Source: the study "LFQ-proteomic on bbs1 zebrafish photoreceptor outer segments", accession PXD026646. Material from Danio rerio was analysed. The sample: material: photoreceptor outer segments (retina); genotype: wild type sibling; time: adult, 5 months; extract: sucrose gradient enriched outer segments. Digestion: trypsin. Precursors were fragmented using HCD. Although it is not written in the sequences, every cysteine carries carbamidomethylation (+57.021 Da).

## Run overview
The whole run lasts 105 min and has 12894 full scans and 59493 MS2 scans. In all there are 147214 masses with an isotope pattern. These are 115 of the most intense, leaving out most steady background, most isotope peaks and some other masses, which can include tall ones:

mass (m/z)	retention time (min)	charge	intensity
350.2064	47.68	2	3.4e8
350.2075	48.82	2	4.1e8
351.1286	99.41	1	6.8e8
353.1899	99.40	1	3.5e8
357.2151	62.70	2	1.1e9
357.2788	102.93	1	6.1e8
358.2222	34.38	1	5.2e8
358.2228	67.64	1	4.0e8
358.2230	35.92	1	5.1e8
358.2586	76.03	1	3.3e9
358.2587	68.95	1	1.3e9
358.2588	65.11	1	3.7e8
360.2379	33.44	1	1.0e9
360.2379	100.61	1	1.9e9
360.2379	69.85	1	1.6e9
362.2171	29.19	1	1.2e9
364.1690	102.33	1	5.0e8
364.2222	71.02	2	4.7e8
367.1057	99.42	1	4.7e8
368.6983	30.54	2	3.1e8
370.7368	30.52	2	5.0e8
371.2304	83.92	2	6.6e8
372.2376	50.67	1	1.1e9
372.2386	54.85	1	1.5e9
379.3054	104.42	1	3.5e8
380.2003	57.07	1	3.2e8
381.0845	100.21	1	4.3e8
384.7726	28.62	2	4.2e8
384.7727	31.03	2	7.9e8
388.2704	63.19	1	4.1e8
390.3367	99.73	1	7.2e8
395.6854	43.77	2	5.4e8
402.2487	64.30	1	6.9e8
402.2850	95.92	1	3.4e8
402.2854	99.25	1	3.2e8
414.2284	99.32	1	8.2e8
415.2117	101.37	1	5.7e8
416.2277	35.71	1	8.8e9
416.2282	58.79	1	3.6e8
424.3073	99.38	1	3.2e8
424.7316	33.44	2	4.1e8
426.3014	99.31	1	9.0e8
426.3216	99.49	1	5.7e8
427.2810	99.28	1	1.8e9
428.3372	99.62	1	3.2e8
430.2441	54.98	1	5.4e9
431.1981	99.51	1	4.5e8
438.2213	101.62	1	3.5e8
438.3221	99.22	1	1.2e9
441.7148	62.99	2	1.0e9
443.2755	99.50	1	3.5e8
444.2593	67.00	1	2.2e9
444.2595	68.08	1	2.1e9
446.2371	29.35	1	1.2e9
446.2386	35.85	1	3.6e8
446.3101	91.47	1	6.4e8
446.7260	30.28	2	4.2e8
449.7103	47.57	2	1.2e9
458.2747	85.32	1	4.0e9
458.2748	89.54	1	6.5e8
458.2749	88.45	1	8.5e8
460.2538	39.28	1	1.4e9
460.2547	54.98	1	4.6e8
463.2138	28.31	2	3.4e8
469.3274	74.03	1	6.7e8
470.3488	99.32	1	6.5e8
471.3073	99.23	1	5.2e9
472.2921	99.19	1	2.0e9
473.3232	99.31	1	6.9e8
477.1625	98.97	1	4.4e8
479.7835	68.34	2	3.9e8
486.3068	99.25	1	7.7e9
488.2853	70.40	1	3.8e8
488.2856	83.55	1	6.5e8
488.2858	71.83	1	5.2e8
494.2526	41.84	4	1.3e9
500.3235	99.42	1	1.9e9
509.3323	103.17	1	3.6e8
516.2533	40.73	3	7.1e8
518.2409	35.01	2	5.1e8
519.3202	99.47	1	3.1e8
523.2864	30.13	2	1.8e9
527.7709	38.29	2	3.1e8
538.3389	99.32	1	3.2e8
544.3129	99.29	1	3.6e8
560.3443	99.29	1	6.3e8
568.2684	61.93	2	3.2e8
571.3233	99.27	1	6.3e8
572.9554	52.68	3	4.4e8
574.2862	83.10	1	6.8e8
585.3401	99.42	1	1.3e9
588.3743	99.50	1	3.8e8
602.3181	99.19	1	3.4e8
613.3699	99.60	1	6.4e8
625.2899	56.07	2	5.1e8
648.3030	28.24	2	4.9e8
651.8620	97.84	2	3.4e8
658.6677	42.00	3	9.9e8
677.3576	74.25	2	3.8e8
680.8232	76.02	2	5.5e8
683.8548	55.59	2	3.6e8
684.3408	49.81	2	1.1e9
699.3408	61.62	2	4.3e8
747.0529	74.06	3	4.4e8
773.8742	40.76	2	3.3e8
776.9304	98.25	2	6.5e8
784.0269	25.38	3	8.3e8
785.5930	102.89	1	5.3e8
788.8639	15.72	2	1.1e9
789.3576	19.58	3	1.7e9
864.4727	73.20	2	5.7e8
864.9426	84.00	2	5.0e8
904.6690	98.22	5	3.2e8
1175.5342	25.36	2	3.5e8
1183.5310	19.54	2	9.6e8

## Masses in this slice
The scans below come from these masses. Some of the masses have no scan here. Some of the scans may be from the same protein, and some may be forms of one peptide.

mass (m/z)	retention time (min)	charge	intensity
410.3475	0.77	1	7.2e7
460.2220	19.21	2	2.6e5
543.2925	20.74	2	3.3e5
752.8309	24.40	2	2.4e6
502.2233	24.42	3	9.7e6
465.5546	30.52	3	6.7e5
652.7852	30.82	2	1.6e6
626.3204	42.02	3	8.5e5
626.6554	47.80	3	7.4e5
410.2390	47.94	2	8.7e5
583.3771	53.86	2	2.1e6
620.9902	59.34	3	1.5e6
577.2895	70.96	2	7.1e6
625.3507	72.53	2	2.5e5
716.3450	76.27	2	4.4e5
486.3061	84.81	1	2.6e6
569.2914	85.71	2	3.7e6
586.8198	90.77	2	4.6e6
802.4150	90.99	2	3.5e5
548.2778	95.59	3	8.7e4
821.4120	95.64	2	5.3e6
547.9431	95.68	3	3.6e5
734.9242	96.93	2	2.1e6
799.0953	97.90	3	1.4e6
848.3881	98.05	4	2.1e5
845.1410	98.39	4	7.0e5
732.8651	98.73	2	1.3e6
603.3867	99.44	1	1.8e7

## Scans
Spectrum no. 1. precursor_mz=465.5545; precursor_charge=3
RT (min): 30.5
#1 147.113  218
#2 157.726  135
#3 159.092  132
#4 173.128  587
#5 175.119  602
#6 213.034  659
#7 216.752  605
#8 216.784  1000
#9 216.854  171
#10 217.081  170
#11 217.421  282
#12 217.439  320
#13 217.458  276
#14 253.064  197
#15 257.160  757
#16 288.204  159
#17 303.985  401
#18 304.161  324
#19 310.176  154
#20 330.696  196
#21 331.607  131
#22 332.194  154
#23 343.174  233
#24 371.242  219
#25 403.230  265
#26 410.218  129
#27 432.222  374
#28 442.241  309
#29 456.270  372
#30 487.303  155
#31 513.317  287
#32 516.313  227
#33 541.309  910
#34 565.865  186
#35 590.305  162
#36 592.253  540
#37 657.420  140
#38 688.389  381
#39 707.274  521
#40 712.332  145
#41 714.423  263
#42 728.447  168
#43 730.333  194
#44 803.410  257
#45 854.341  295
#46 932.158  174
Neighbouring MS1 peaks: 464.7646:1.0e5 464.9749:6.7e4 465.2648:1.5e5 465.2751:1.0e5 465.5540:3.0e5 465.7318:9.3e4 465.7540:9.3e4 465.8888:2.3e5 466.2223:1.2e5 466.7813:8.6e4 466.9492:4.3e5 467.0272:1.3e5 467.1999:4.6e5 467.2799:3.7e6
Possible peptides:
  ADRVVFDCQER [almost certain, 99%]
From: Regulator of G-protein signaling 9a isoform X1 (rgs9a, A0AC58IZN6)
Assigned peaks:
| m/z | ion |
|---|---|
| 175.12 | y1 |
| 304.16 | y2 |
| 432.22 | y3 |
| 592.25 | y4 |
| 707.27 | y5 |
| 854.34 | y6 |
| 343.17 | b3 |
| 442.24 | b4 |
| 541.31 | b5 |
| 688.39 | b6 |
| 803.41 | b7 |
| 513.32 | a5 |

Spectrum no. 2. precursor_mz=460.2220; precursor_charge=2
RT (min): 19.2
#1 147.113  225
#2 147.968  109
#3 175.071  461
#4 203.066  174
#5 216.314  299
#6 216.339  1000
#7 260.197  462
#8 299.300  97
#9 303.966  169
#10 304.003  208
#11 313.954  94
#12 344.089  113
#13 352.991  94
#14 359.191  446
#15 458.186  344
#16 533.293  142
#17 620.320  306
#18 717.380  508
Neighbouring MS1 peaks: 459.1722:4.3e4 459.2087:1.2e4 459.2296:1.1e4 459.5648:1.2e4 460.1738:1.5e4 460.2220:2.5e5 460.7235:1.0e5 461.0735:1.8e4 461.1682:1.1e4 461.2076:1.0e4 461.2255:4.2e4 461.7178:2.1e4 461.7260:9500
Possible peptides:
  DSPSTGDIK [almost certain, 99%]
From: Large ribosomal subunit protein P2 (rplp2b, A7E2K4)
Assigned peaks:
| m/z | ion |
|---|---|
| 147.11 | y1 |
| 260.20 | y2 |
| 533.29 | y5 |
| 620.32 | y6 |
| 717.38 | y7 |
| 359.19 | y7(2+) |
| 203.07 | b2 |
| 175.07 | a2 |
| 458.19 | int PSTGD |

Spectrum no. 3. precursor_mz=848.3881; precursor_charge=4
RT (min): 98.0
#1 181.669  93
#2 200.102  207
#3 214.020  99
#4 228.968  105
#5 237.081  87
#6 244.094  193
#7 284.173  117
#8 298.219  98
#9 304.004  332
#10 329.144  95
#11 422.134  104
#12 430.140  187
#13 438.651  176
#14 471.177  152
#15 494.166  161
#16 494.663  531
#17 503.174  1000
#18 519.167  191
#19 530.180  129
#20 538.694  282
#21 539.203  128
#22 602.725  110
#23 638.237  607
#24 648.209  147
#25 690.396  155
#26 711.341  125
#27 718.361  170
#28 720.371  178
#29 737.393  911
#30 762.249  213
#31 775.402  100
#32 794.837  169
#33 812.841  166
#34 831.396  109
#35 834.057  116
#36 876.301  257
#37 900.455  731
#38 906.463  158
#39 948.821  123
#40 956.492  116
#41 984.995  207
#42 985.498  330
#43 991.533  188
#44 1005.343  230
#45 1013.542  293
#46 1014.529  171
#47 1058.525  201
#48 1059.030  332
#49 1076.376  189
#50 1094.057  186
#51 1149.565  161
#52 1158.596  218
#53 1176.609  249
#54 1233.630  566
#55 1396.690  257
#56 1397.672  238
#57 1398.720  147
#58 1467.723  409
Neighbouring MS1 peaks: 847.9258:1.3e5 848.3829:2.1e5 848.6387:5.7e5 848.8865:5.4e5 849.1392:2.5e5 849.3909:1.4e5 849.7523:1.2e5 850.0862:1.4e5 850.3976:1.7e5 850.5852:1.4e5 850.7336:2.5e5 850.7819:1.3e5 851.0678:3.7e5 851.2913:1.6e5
Possible peptides:
  HM[Oxidation]SM[Oxidation]ENNEAQAFGTMLVAYGYIYPLQDHK [almost certain, 99%]
From: Regulator of G-protein signaling 9a isoform X1 (rgs9a, A0AC58IZN6)
Assigned peaks:
| m/z | ion |
|---|---|
| 284.17 | y2 |
| 200.10 | y3(2+) |
| 737.39 | y6 |
| 900.46 | y7 |
| 1013.54 | y8 |
| 1176.61 | y9 |
| 1233.63 | y10 |
| 1396.69 | y11 |
| 1467.72 | y12 |
| 956.49 | y16(2+) |
| 985.00 | y17(2+) |
| 1058.53 | y18(2+) |
| 1094.06 | y19(2+) |
| 519.17 | b4 |
| 648.21 | b5 |
| 762.25 | b6 |
| 876.30 | b7 |
| 438.65 | b7(2+) |
| 1005.34 | b8 |
| 503.17 | b8(2+) |
| 1076.38 | b9 |
| 538.69 | b9(2+) |
| 602.73 | b10(2+) |
| 638.24 | b11(2+) |
| 720.37 | y6-NH3 |
| 1158.60 | y9-H2O |
| 775.40 | y13-NH3(2+) |
| 1149.57 | y20-NH3(2+) |
| 430.14 | b7-NH3(2+) |
| 494.17 | b8-H2O(2+) |
| 494.66 | b8-NH3(2+) |
| 530.18 | b9-NH3(2+) |
| 244.09 | int EN |
| 329.14 | int EAQ |
| 985.50 | y17(2+)+i |
| 1059.03 | y18(2+)+i |

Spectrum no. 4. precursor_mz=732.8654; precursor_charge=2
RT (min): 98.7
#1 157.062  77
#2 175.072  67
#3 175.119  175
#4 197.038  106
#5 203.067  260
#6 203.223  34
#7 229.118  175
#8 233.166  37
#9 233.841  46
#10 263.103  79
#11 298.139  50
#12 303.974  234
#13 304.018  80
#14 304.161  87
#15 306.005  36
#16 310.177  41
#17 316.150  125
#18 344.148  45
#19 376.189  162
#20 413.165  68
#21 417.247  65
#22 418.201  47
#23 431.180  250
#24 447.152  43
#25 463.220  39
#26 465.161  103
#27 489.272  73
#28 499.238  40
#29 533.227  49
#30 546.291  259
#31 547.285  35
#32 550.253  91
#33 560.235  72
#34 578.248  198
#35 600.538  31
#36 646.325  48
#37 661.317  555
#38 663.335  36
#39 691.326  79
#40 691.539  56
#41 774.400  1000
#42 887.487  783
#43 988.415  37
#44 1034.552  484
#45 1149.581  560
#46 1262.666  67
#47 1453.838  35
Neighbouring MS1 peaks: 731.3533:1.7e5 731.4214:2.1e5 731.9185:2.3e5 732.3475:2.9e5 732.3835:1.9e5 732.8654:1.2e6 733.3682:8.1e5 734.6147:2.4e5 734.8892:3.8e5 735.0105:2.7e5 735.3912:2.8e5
Possible peptides:
  SDIDFLIDEIER [almost certain, 99%]
From: Glutamate decarboxylase 1b isoform X2 (gad1b, A0AC58JQI4)
Assigned peaks:
| m/z | ion |
|---|---|
| 175.12 | y1 |
| 304.16 | y2 |
| 417.25 | y3 |
| 546.29 | y4 |
| 661.32 | y5 |
| 774.40 | y6 |
| 887.49 | y7 |
| 1034.55 | y8 |
| 1149.58 | y9 |
| 1262.67 | y10 |
| 203.07 | b2 |
| 316.15 | b3 |
| 431.18 | b4 |
| 578.25 | b5 |
| 691.33 | b6 |
| 298.14 | b3-H2O |
| 413.17 | b4-H2O |
| 560.24 | b5-H2O |
| 175.07 | a2 |
| 550.25 | a5 |
| 663.34 | a6 |
| 229.12 | int DI |
| 263.10 | int DF |
| 344.15 | int DID |
| 376.19 | int IDF |
| 489.27 | int IDFL |

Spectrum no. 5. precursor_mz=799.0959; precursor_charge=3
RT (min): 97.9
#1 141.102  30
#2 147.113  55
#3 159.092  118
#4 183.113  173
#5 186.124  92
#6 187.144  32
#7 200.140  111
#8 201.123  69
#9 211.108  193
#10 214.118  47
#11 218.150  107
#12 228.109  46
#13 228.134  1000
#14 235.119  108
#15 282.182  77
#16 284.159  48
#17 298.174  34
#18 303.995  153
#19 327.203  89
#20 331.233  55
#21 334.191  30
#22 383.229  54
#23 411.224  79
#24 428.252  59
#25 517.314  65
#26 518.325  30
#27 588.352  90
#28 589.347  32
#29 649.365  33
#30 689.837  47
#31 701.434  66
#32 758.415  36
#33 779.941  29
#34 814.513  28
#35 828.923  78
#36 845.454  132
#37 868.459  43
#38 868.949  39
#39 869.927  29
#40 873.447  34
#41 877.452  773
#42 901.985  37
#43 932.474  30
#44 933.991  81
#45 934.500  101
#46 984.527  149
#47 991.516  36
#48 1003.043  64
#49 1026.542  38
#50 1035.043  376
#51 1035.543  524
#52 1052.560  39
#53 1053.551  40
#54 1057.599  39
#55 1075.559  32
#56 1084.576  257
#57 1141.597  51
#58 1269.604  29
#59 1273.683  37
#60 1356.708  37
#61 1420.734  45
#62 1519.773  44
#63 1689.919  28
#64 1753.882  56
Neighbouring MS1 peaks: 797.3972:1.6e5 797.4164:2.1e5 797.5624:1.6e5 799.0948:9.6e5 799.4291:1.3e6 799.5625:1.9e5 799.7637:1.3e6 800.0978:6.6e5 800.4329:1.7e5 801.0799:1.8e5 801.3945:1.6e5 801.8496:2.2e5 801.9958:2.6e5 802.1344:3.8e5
Possible peptides:
  LNVTTIPHVM[Oxidation]TDQDIIAWIAK [almost certain, 99%]
From: Regulator of G-protein signaling 9a isoform X1 (rgs9a, A0AC58IZN6)
Assigned peaks:
| m/z | ion |
|---|---|
| 147.11 | y1 |
| 218.15 | y2 |
| 331.23 | y3 |
| 517.31 | y4 |
| 588.35 | y5 |
| 701.43 | y6 |
| 814.51 | y7 |
| 1057.60 | y9 |
| 1273.68 | y11 |
| 1420.73 | y12 |
| 1519.77 | y13 |
| 828.92 | y14(2+) |
| 1753.88 | y15 |
| 877.45 | y15(2+) |
| 933.99 | y16(2+) |
| 984.53 | y17(2+) |
| 1035.04 | y18(2+) |
| 1084.58 | y19(2+) |
| 1141.60 | y20(2+) |
| 228.13 | b2 |
| 327.20 | b3 |
| 428.25 | b4 |
| 201.12 | y2-NH3 |
| 1356.71 | y12-CH4SO |
| 845.45 | y15-CH4SO(2+) |
| 868.46 | y15-H2O(2+) |
| 868.95 | y15-NH3(2+) |
| 1003.04 | y18-CH4SO(2+) |
| 1026.54 | y18-NH3(2+) |
| 1075.56 | y19-H2O(2+) |
| 211.11 | b2-NH3 |
| 411.22 | b4-NH3 |
| 200.14 | a2 |
| 186.12 | int NV-CO |
| 214.12 | int NV |
| 235.12 | int PH |
| 159.09 | imm. W |
| 934.50 | y16(2+)+i |
| 1035.54 | y18(2+)+i |

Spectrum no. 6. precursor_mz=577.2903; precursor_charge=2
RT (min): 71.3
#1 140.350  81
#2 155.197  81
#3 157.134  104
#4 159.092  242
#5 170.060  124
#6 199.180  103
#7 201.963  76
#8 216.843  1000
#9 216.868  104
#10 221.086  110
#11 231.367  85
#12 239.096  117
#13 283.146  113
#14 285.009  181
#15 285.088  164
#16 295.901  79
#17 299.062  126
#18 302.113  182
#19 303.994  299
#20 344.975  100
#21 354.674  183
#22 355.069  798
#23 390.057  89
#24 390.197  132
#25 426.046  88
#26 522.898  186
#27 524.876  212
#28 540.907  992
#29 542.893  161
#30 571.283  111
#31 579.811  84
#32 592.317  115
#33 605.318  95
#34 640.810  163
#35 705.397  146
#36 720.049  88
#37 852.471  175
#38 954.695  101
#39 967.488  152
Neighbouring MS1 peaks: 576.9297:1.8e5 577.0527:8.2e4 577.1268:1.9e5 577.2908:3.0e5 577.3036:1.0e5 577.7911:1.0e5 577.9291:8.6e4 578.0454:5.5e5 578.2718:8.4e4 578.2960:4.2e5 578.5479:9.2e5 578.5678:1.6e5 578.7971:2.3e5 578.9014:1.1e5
Possible peptides:
  WDFIVM[Oxidation]QAK [highly likely, 90%]
From: Regulator of G-protein signaling 9a isoform X1 (rgs9a, A0AC58IZN6)
Assigned peaks:
| m/z | ion |
|---|---|
| 592.32 | y5 |
| 705.40 | y6 |
| 852.47 | y7 |
| 967.49 | y8 |
| 302.11 | b2 |
| 159.09 | imm. W |

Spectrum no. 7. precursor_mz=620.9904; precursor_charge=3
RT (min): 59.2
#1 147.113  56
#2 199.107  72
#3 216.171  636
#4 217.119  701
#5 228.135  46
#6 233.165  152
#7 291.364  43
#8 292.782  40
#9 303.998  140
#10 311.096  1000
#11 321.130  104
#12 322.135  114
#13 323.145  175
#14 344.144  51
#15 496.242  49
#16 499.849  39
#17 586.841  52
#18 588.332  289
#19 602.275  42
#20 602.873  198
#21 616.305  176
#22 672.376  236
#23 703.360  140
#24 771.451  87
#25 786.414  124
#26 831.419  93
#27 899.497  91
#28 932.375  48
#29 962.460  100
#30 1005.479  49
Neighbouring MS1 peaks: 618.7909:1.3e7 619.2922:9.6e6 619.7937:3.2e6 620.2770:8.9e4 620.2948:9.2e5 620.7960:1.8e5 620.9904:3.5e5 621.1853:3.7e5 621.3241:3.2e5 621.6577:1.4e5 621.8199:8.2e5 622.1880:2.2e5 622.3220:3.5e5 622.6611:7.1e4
Possible peptides:
  KLEAMVVQMQDPSTGVK [highly likely, 90%]
From: Regulator of G-protein signaling 9a isoform X1 (rgs9a, A0AC58IZN6)
Assigned peaks:
| m/z | ion |
|---|---|
| 147.11 | y1 |
| 588.33 | y6 |
| 703.36 | y7 |
| 831.42 | y8 |
| 962.46 | y9 |
| 672.38 | b6 |
| 771.45 | b7 |
| 899.50 | b8 |

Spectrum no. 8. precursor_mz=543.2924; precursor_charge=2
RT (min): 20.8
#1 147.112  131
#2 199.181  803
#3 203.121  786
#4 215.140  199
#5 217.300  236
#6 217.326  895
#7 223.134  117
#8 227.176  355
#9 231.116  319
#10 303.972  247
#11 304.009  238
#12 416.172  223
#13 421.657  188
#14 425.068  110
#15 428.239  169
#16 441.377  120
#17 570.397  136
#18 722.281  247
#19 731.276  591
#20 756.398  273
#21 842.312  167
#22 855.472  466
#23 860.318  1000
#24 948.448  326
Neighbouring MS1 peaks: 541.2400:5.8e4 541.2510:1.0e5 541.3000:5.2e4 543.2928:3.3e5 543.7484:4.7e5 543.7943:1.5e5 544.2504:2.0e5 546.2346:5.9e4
Possible peptides:
  MVVSNHAVTK [more likely than not, 65%]
From: Glutamate decarboxylase 1b isoform X2 (gad1b, A0AC58JQI4), if the peptide is right
Assigned peaks:
| m/z | ion |
|---|---|
| 147.11 | y1 |
| 756.40 | y7 |
| 855.47 | y8 |
| 428.24 | y8(2+) |
| 231.12 | b2 |
| 203.12 | a2 |

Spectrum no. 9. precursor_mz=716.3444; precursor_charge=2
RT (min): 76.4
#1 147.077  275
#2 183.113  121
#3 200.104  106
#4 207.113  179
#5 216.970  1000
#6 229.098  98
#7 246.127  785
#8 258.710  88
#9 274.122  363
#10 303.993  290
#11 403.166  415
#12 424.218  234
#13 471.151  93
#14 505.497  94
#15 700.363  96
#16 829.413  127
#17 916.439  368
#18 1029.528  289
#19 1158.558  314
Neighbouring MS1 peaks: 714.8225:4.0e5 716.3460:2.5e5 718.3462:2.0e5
Possible peptides:
  CLELSEYLYNK [almost certain, 99%]
From: Glutamate decarboxylase 1b isoform X2 (gad1b, A0AC58JQI4)
Assigned peaks:
| m/z | ion |
|---|---|
| 424.22 | y3 |
| 700.36 | y5 |
| 829.41 | y6 |
| 916.44 | y7 |
| 1029.53 | y8 |
| 1158.56 | y9 |
| 274.12 | b2 |
| 403.17 | b3 |
| 246.13 | a2 |

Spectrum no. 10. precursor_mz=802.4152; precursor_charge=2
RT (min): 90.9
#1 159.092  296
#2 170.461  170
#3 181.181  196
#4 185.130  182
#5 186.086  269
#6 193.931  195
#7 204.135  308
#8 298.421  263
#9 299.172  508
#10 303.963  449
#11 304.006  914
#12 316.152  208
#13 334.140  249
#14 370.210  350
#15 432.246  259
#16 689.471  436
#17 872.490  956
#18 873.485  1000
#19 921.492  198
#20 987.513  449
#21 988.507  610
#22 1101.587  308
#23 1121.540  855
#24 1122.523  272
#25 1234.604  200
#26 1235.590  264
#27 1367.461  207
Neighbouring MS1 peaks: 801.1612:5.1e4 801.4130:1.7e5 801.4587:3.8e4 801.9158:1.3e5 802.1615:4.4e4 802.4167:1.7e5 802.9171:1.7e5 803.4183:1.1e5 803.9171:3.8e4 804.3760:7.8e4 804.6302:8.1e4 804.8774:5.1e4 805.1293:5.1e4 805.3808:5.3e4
Possible peptides:
  ALNALCDGLMLEVGK [highly likely, 90%]
From: Enoyl-CoA hydratase, mitochondrial (echs1, Q7ZZ04)
Assigned peaks:
| m/z | ion |
|---|---|
| 204.14 | y2 |
| 432.25 | y4 |
| 1121.54 | y10 |
| 185.13 | b2 |
| 299.17 | b3 |
| 370.21 | b4 |

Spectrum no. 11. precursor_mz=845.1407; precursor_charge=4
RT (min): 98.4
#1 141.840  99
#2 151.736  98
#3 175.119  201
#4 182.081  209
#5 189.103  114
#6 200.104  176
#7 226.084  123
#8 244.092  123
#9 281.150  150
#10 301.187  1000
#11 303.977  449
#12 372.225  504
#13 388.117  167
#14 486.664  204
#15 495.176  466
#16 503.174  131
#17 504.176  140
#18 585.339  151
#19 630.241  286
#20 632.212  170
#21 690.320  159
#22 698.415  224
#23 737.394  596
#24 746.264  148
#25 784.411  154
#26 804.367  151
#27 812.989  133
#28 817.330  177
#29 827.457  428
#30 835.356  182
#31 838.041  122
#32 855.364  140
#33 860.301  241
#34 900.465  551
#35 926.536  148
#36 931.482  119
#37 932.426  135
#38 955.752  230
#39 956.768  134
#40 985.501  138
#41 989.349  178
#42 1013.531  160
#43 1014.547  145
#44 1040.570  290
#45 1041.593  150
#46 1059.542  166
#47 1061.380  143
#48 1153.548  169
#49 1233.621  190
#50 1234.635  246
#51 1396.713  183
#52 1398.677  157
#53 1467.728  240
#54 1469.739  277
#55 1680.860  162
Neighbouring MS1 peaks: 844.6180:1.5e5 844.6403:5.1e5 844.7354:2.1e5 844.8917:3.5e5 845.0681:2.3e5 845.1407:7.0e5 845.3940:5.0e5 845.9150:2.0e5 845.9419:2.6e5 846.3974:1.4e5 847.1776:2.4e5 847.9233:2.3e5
Possible peptides:
  HM[Oxidation]SMENNEAQAFGTMLVAYGYIYPLQDHK via the M+3 peak [about even, 60%]
  HMSM[Oxidation]ENNEAQAFGTMLVAYGYIYPLQDHK via the M+3 peak [less likely, 30%]
Localization is not certain.
From: Regulator of G-protein signaling 9a isoform X1 (rgs9a, A0AC58IZN6)
Assigned peaks (best match):
| m/z | ion |
|---|---|
| 200.10 | y3(2+) |
| 737.39 | y6 |
| 900.47 | y7 |
| 1013.53 | y8 |
| 1233.62 | y10 |
| 1396.71 | y11 |
| 1467.73 | y12 |
| 503.17 | b4 |
| 632.21 | b5 |
| 746.26 | b6 |
| 860.30 | b7 |
| 989.35 | b8 |
| 495.18 | b8(2+) |
| 630.24 | b11(2+) |
| 486.66 | b8-NH3(2+) |
| 504.18 | b4+i |
| 1234.64 | y10+i |

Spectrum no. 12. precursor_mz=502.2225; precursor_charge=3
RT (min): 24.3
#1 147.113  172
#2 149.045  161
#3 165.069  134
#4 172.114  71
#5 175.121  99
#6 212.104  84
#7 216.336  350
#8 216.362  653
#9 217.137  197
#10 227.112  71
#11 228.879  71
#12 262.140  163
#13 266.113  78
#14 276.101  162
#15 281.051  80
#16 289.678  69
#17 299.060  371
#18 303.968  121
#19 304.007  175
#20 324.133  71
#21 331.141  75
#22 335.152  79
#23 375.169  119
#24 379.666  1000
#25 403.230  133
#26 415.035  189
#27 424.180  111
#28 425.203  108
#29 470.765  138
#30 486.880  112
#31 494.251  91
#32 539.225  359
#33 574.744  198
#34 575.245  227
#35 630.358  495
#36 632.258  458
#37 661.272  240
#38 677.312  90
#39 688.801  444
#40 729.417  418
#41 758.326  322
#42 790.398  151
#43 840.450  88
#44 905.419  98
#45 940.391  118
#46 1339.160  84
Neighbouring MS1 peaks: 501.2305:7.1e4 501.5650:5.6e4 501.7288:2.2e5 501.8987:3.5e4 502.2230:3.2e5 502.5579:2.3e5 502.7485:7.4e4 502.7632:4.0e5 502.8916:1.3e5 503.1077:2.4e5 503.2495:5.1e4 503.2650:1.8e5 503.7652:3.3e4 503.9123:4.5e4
Possible peptides:
  GALDAHEQEEYDK [almost certain, 99%]
From: Regulator of G-protein signaling 9a isoform X1 (rgs9a, A0AC58IZN6)
Assigned peaks:
| m/z | ion |
|---|---|
| 147.11 | y1 |
| 262.14 | y2 |
| 425.20 | y3 |
| 940.39 | y7 |
| 539.23 | y8(2+) |
| 574.74 | y9(2+) |
| 632.26 | y10(2+) |
| 688.80 | y11(2+) |
| 575.25 | y9(2+)+i |

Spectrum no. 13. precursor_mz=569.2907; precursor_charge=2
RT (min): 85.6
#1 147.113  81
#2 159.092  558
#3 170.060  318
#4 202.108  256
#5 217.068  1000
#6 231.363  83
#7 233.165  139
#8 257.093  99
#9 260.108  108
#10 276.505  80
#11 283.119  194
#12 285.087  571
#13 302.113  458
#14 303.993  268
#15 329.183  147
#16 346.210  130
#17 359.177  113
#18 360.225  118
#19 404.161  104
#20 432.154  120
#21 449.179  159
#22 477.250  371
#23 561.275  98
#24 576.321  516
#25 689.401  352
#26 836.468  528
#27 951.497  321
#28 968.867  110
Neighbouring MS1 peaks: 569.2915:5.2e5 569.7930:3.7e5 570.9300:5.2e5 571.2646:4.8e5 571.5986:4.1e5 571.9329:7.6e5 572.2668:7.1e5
Against scan 6, this peptide measures about 16.00 Da lighter. The peaks in common include scan 6's b2. Moved by the same mass: that scan's y5 to 576.32, y6 to 689.40, y7 to 836.47, y8 to 951.50.
Possible peptides:
  WDFIVMQAK [almost certain, 99%]
From: Regulator of G-protein signaling 9a isoform X1 (rgs9a, A0AC58IZN6)
Assigned peaks:
| m/z | ion |
|---|---|
| 147.11 | y1 |
| 346.21 | y3 |
| 477.25 | y4 |
| 576.32 | y5 |
| 689.40 | y6 |
| 836.47 | y7 |
| 951.50 | y8 |
| 302.11 | b2 |
| 449.18 | b3 |
| 329.18 | y3-NH3 |
| 260.11 | int MQ |
| 359.18 | int VMQ |
| 360.23 | int FIV |
| 159.09 | imm. W |

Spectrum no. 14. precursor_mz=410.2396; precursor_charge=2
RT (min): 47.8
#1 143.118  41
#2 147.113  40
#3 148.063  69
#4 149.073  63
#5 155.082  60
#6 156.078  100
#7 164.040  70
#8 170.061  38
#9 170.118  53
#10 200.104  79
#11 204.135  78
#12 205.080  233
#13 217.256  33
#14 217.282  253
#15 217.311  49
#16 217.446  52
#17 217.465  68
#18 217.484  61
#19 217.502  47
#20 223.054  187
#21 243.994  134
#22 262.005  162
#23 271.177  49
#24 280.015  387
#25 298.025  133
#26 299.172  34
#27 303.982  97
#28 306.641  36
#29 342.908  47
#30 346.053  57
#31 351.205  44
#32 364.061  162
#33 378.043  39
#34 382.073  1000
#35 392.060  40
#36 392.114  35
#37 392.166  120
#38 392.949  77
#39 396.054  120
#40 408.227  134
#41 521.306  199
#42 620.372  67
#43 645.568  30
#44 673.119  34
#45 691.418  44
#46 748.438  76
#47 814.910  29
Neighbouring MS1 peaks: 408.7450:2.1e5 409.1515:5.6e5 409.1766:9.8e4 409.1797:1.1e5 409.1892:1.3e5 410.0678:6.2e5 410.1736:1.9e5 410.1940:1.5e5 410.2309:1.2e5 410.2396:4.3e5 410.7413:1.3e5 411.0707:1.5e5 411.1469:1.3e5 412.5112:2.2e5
Possible peptides:
  AGAVLGFGK [almost certain, 99%]
From: Glutamate decarboxylase 1b isoform X2 (gad1b, A0AC58JQI4)
Assigned peaks:
| m/z | ion |
|---|---|
| 147.11 | y1 |
| 204.14 | y2 |
| 351.21 | y3 |
| 408.23 | y4 |
| 521.31 | y5 |
| 620.37 | y6 |
| 691.42 | y7 |
| 748.44 | y8 |
| 200.10 | b3 |
| 299.17 | b4 |
| 271.18 | a4 |

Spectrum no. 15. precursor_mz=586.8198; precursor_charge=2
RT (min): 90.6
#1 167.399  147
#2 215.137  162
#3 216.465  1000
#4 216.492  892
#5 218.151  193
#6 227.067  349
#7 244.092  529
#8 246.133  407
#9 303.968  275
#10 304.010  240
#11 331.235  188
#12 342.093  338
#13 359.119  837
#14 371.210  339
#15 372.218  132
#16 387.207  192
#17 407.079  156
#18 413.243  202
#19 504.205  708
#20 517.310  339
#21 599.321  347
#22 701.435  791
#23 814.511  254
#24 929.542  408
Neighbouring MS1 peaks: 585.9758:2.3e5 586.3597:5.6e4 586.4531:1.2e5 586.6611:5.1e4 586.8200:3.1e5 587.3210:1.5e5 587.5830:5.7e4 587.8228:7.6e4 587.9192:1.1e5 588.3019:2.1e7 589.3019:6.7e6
Compared with scan 5, the neutral mass is about 1222.64 Da lighter. Recurring here: scan 5's y2, y3, y4, y6 and y7.
Possible peptides:
  DQDIIAWIAK [almost certain, 99%]
From: Regulator of G-protein signaling 9a isoform X1 (rgs9a, A0AC58IZN6)
Assigned peaks:
| m/z | ion |
|---|---|
| 218.15 | y2 |
| 331.24 | y3 |
| 517.31 | y4 |
| 701.44 | y6 |
| 814.51 | y7 |
| 929.54 | y8 |
| 244.09 | b2 |
| 359.12 | b3 |
| 227.07 | b2-NH3 |
| 342.09 | b3-NH3 |
| 371.21 | int IAW |

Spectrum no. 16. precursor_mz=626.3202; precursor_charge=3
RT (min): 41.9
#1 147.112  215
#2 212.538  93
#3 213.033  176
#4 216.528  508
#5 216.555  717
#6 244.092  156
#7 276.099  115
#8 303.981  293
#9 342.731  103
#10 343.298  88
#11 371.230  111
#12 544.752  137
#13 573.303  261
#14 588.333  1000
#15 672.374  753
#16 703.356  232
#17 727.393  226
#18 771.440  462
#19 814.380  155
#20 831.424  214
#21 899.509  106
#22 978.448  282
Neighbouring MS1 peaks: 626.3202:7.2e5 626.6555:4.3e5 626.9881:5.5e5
Against scan 7, the neutral mass is about 15.99 Da heavier. Shared peaks include that scan's b6, b7, b8, y1, y6, y7 and y8. Moved by the same mass: scan 7's y9 to 978.45.
Possible peptides:
  KLEAMVVQM[Oxidation]QDPSTGVK [almost certain, 99%]
From: Regulator of G-protein signaling 9a isoform X1 (rgs9a, A0AC58IZN6)
Assigned peaks:
| m/z | ion |
|---|---|
| 147.11 | y1 |
| 588.33 | y6 |
| 703.36 | y7 |
| 831.42 | y8 |
| 978.45 | y9 |
| 371.23 | b3 |
| 573.30 | b5 |
| 672.37 | b6 |
| 771.44 | b7 |
| 899.51 | b8 |
| 814.38 | y8-NH3 |
| 544.75 | y10-H2O(2+) |
| 244.09 | int QD |
| 276.10 | int QM[Oxidation] |

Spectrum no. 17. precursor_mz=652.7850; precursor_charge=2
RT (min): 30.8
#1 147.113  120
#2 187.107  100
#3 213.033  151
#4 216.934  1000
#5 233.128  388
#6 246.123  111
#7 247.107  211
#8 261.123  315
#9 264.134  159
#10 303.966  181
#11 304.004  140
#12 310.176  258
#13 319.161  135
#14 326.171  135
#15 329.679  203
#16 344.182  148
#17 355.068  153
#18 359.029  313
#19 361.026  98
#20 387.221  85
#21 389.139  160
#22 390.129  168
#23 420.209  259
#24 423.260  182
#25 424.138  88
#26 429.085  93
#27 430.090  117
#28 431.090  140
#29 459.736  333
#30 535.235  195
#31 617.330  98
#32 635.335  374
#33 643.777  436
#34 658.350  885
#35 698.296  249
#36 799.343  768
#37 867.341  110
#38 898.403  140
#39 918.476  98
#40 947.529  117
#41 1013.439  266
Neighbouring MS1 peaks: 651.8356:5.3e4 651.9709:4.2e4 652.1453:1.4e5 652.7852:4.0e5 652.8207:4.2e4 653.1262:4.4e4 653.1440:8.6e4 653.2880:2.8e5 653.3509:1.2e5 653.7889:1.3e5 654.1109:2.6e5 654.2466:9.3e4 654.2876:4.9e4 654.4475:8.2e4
Possible peptides:
  QYDVTYDTGDK [almost certain, 99%]
From: Glutamate decarboxylase 1b isoform X2 (gad1b, A0AC58JQI4)
Assigned peaks:
| m/z | ion |
|---|---|
| 147.11 | y1 |
| 319.16 | y3 |
| 420.21 | y4 |
| 535.24 | y5 |
| 698.30 | y6 |
| 799.34 | y7 |
| 898.40 | y8 |
| 1013.44 | y9 |
| 389.14 | b3-H2O |
| 390.13 | b3-NH3 |
| 867.34 | b7-H2O |
| 264.13 | a2 |
| 643.78 | precursor-H2O(2+) |

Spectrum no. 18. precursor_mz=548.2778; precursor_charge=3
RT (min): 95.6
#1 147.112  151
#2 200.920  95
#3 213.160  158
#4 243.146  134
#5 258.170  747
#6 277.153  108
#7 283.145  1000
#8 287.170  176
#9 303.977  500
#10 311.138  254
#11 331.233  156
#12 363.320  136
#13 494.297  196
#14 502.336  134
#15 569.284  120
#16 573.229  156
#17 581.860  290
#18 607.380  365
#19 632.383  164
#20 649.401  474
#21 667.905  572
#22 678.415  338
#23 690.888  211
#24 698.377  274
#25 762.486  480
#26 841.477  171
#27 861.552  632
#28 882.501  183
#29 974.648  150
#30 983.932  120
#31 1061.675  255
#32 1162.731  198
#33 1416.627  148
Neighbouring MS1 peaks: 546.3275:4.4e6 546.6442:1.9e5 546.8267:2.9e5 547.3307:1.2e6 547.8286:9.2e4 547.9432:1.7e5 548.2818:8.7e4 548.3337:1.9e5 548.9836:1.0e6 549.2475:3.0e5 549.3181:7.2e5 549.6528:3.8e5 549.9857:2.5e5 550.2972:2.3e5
Possible peptides:
  WAAEDIDYAIYLAK via the M+1 peak [almost certain, 99%]
From: Regulator of G-protein signaling 9a isoform X1 (rgs9a, A0AC58IZN6)
Assigned peaks:
| m/z | ion |
|---|---|
| 147.11 | y1 |
| 331.23 | y3 |
| 494.30 | y4 |
| 607.38 | y5 |
| 678.42 | y6 |
| 841.48 | y7 |
| 573.23 | b5 |

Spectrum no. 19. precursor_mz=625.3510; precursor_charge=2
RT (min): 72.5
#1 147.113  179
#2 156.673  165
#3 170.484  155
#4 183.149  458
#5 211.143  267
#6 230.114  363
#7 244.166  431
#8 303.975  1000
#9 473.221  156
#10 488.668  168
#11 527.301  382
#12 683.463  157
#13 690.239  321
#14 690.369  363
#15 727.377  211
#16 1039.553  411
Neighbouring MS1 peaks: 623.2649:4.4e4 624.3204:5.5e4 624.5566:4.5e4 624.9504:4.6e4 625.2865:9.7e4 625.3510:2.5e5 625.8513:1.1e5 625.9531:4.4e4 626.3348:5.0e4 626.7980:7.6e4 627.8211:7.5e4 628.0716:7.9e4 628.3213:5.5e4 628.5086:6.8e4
Possible peptides:
  PLAQLAEPWPK [almost certain, 99%]
From: Ribosomal protein S6 kinase (rps6ka1, A0AB32TB58)
Assigned peaks:
| m/z | ion |
|---|---|
| 147.11 | y1 |
| 244.17 | y2 |
| 527.30 | y4 |
| 727.38 | y6 |
| 1039.55 | y9 |
| 211.14 | b2 |
| 183.15 | a2 |

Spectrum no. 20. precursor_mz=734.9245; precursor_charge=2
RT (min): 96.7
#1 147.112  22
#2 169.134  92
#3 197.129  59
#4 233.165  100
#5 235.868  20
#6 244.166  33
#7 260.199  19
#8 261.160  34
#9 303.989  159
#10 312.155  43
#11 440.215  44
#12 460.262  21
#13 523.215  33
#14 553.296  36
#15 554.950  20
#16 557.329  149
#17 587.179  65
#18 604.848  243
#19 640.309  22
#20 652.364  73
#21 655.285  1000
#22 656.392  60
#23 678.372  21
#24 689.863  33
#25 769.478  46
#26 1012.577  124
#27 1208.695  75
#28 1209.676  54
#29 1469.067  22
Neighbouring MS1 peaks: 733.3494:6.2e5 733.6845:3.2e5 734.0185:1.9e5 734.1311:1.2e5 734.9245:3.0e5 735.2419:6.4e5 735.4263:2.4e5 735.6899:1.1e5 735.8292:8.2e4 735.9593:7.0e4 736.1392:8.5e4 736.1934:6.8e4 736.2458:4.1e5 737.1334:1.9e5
Possible peptides:
  IFPVDQLVPEAIK [almost certain, 99%]
From: Enoyl-CoA hydratase, mitochondrial (echs1, Q7ZZ04)
Assigned peaks:
| m/z | ion |
|---|---|
| 147.11 | y1 |
| 260.20 | y2 |
| 557.33 | y5 |
| 656.39 | y6 |
| 769.48 | y7 |
| 1012.58 | y9 |
| 1208.70 | y11 |
| 604.85 | y11(2+) |
| 678.37 | y12(2+) |
| 261.16 | b2 |
| 233.17 | a2 |
| 312.16 | int PVD |
| 440.22 | int PVDQ |
| 553.30 | int PVDQL |
| 652.36 | int PVDQLV |

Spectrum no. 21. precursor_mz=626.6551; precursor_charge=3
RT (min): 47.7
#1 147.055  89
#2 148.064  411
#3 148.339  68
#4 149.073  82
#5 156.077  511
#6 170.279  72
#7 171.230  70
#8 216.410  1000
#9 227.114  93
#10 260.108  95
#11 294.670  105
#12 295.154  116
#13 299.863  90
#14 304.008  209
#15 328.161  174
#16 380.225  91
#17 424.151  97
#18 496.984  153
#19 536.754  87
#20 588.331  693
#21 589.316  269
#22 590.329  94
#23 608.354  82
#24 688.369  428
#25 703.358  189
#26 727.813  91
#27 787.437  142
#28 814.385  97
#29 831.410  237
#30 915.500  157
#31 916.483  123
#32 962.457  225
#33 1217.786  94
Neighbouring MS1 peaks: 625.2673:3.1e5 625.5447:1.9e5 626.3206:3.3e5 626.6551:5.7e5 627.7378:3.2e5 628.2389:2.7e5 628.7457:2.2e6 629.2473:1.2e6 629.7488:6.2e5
Possible peptides:
  KLEAM[Oxidation]VVQMQDPSTGVK via the M+1 peak [highly likely, 90%]
From: Regulator of G-protein signaling 9a isoform X1 (rgs9a, A0AC58IZN6)
Assigned peaks:
| m/z | ion |
|---|---|
| 588.33 | y6 |
| 294.67 | y6(2+) |
| 703.36 | y7 |
| 831.41 | y8 |
| 962.46 | y9 |
| 295.15 | b5(2+) |
| 688.37 | b6 |
| 787.44 | b7 |
| 915.50 | b8 |
| 814.39 | y8-NH3 |
| 536.75 | y10-H2O(2+) |

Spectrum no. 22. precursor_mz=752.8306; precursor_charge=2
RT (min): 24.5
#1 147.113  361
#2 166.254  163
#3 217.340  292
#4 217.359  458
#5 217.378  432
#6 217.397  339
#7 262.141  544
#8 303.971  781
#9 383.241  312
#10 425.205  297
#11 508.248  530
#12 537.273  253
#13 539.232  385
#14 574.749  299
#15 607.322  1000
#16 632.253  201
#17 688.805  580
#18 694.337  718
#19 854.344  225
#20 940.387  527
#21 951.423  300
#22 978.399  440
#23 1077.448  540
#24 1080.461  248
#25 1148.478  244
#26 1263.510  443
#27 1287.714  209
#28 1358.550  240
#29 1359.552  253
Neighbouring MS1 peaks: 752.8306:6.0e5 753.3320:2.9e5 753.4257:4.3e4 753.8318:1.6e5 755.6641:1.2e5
Same neutral mass as scan 12, at another charge and at about the same time. The peaks in common include that scan's y1, y2, y3, y7, y8(2+), y9(2+), y10(2+) and y11(2+).
Possible peptides:
  GALDAHEQEEYDK [almost certain, 99%]
From: Regulator of G-protein signaling 9a isoform X1 (rgs9a, A0AC58IZN6)
Assigned peaks:
| m/z | ion |
|---|---|
| 147.11 | y1 |
| 262.14 | y2 |
| 425.21 | y3 |
| 940.39 | y7 |
| 1077.45 | y8 |
| 539.23 | y8(2+) |
| 1148.48 | y9 |
| 574.75 | y9(2+) |
| 1263.51 | y10 |
| 632.25 | y10(2+) |
| 688.81 | y11(2+) |
| 951.42 | b9 |
| 1080.46 | b10 |
| 1358.55 | b12 |
| 1359.55 | y11-NH3 |

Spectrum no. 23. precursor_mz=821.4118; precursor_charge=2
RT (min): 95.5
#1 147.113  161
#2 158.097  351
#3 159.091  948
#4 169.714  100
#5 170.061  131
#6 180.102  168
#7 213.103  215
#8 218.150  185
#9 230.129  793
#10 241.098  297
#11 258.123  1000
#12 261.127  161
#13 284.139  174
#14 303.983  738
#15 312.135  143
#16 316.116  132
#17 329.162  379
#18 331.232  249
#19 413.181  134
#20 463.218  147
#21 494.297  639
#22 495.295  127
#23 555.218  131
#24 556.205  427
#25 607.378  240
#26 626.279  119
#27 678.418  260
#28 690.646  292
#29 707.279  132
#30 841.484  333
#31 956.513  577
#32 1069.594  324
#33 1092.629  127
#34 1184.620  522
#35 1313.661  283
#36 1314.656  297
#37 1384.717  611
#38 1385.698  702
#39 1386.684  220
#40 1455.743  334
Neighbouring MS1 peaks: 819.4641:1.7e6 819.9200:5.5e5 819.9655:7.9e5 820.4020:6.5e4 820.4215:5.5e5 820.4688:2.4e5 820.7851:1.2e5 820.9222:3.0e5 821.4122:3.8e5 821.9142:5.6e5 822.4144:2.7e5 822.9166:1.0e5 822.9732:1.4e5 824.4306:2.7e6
Possible peptides:
  WAAEDIDYAIYLAK [almost certain, 99%]
From: Regulator of G-protein signaling 9a isoform X1 (rgs9a, A0AC58IZN6)
Assigned peaks:
| m/z | ion |
|---|---|
| 147.11 | y1 |
| 218.15 | y2 |
| 331.23 | y3 |
| 494.30 | y4 |
| 607.38 | y5 |
| 678.42 | y6 |
| 841.48 | y7 |
| 956.51 | y8 |
| 1069.59 | y9 |
| 1184.62 | y10 |
| 1313.66 | y11 |
| 1384.72 | y12 |
| 1455.74 | y13 |
| 258.12 | b2 |
| 329.16 | b3 |
| 555.22 | b5-H2O |
| 230.13 | a2 |
| 316.12 | int AED |
| 463.22 | int IDYA |
| 159.09 | imm. W |
| 1314.66 | y11+i |

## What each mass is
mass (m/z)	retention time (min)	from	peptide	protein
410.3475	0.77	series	probably an ethoxylated polymer, in a series with steps of C2H4O	-
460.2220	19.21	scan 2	DSPSTGDIK	rplp2b
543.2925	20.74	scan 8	MVVSNHAVTK (uncertain)	gad1b, if the peptide is right
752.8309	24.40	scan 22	GALDAHEQEEYDK	rgs9a
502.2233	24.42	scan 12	GALDAHEQEEYDK	rgs9a
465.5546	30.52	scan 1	ADRVVFDCQER	rgs9a
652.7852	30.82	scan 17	QYDVTYDTGDK	gad1b
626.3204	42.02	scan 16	KLEAMVVQM[Oxidation]QDPSTGVK	rgs9a
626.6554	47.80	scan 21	KLEAM[Oxidation]VVQMQDPSTGVK via the M+1 peak	rgs9a
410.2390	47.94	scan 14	AGAVLGFGK	gad1b
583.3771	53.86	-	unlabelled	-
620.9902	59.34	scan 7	KLEAMVVQMQDPSTGVK	rgs9a
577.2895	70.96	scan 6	WDFIVM[Oxidation]QAK	rgs9a
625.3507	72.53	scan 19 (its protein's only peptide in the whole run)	PLAQLAEPWPK	rps6ka1 (rests on one peptide)
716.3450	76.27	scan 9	CLELSEYLYNK	gad1b
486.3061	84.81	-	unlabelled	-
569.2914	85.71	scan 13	WDFIVMQAK	rgs9a
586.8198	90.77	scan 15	DQDIIAWIAK	rgs9a
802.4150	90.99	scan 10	ALNALCDGLMLEVGK	echs1
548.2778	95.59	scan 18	WAAEDIDYAIYLAK via the M+1 peak	rgs9a
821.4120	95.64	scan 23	WAAEDIDYAIYLAK	rgs9a
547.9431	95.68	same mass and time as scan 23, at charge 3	WAAEDIDYAIYLAK	rgs9a
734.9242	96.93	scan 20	IFPVDQLVPEAIK	echs1
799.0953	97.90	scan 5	LNVTTIPHVM[Oxidation]TDQDIIAWIAK	rgs9a
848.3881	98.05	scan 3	HM[Oxidation]SM[Oxidation]ENNEAQAFGTMLVAYGYIYPLQDHK	rgs9a
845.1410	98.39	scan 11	HM[Oxidation]SMENNEAQAFGTMLVAYGYIYPLQDHK via the M+3 peak (site uncertain)	rgs9a
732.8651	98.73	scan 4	SDIDFLIDEIER	gad1b
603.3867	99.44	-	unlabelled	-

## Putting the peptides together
- Scans 1, 3, 5, 6, 7, 11, 12, 13, 15, 16, 18, 21, 22 and 23: 8 peptides of Regulator of G-protein signaling 9a isoform X1 (rgs9a, A0AC58IZN6). These scans cover residues 22-38, 44-93, 117-130, 137-149, 158-166 and 178-188 of its 480 residues.
- Scans 4, 9, 14 and 17: 4 peptides of Glutamate decarboxylase 1b isoform X2 (gad1b, A0AC58JQI4). These scans cover residues 269-277, 413-423, 455-465 and 550-561 of its 566 residues. Scan 8 may belong here too.
- Scans 10 and 20: 2 peptides of Enoyl-CoA hydratase, mitochondrial (echs1, Q7ZZ04). These scans cover residues 58-72 and 213-225 of its 291 residues.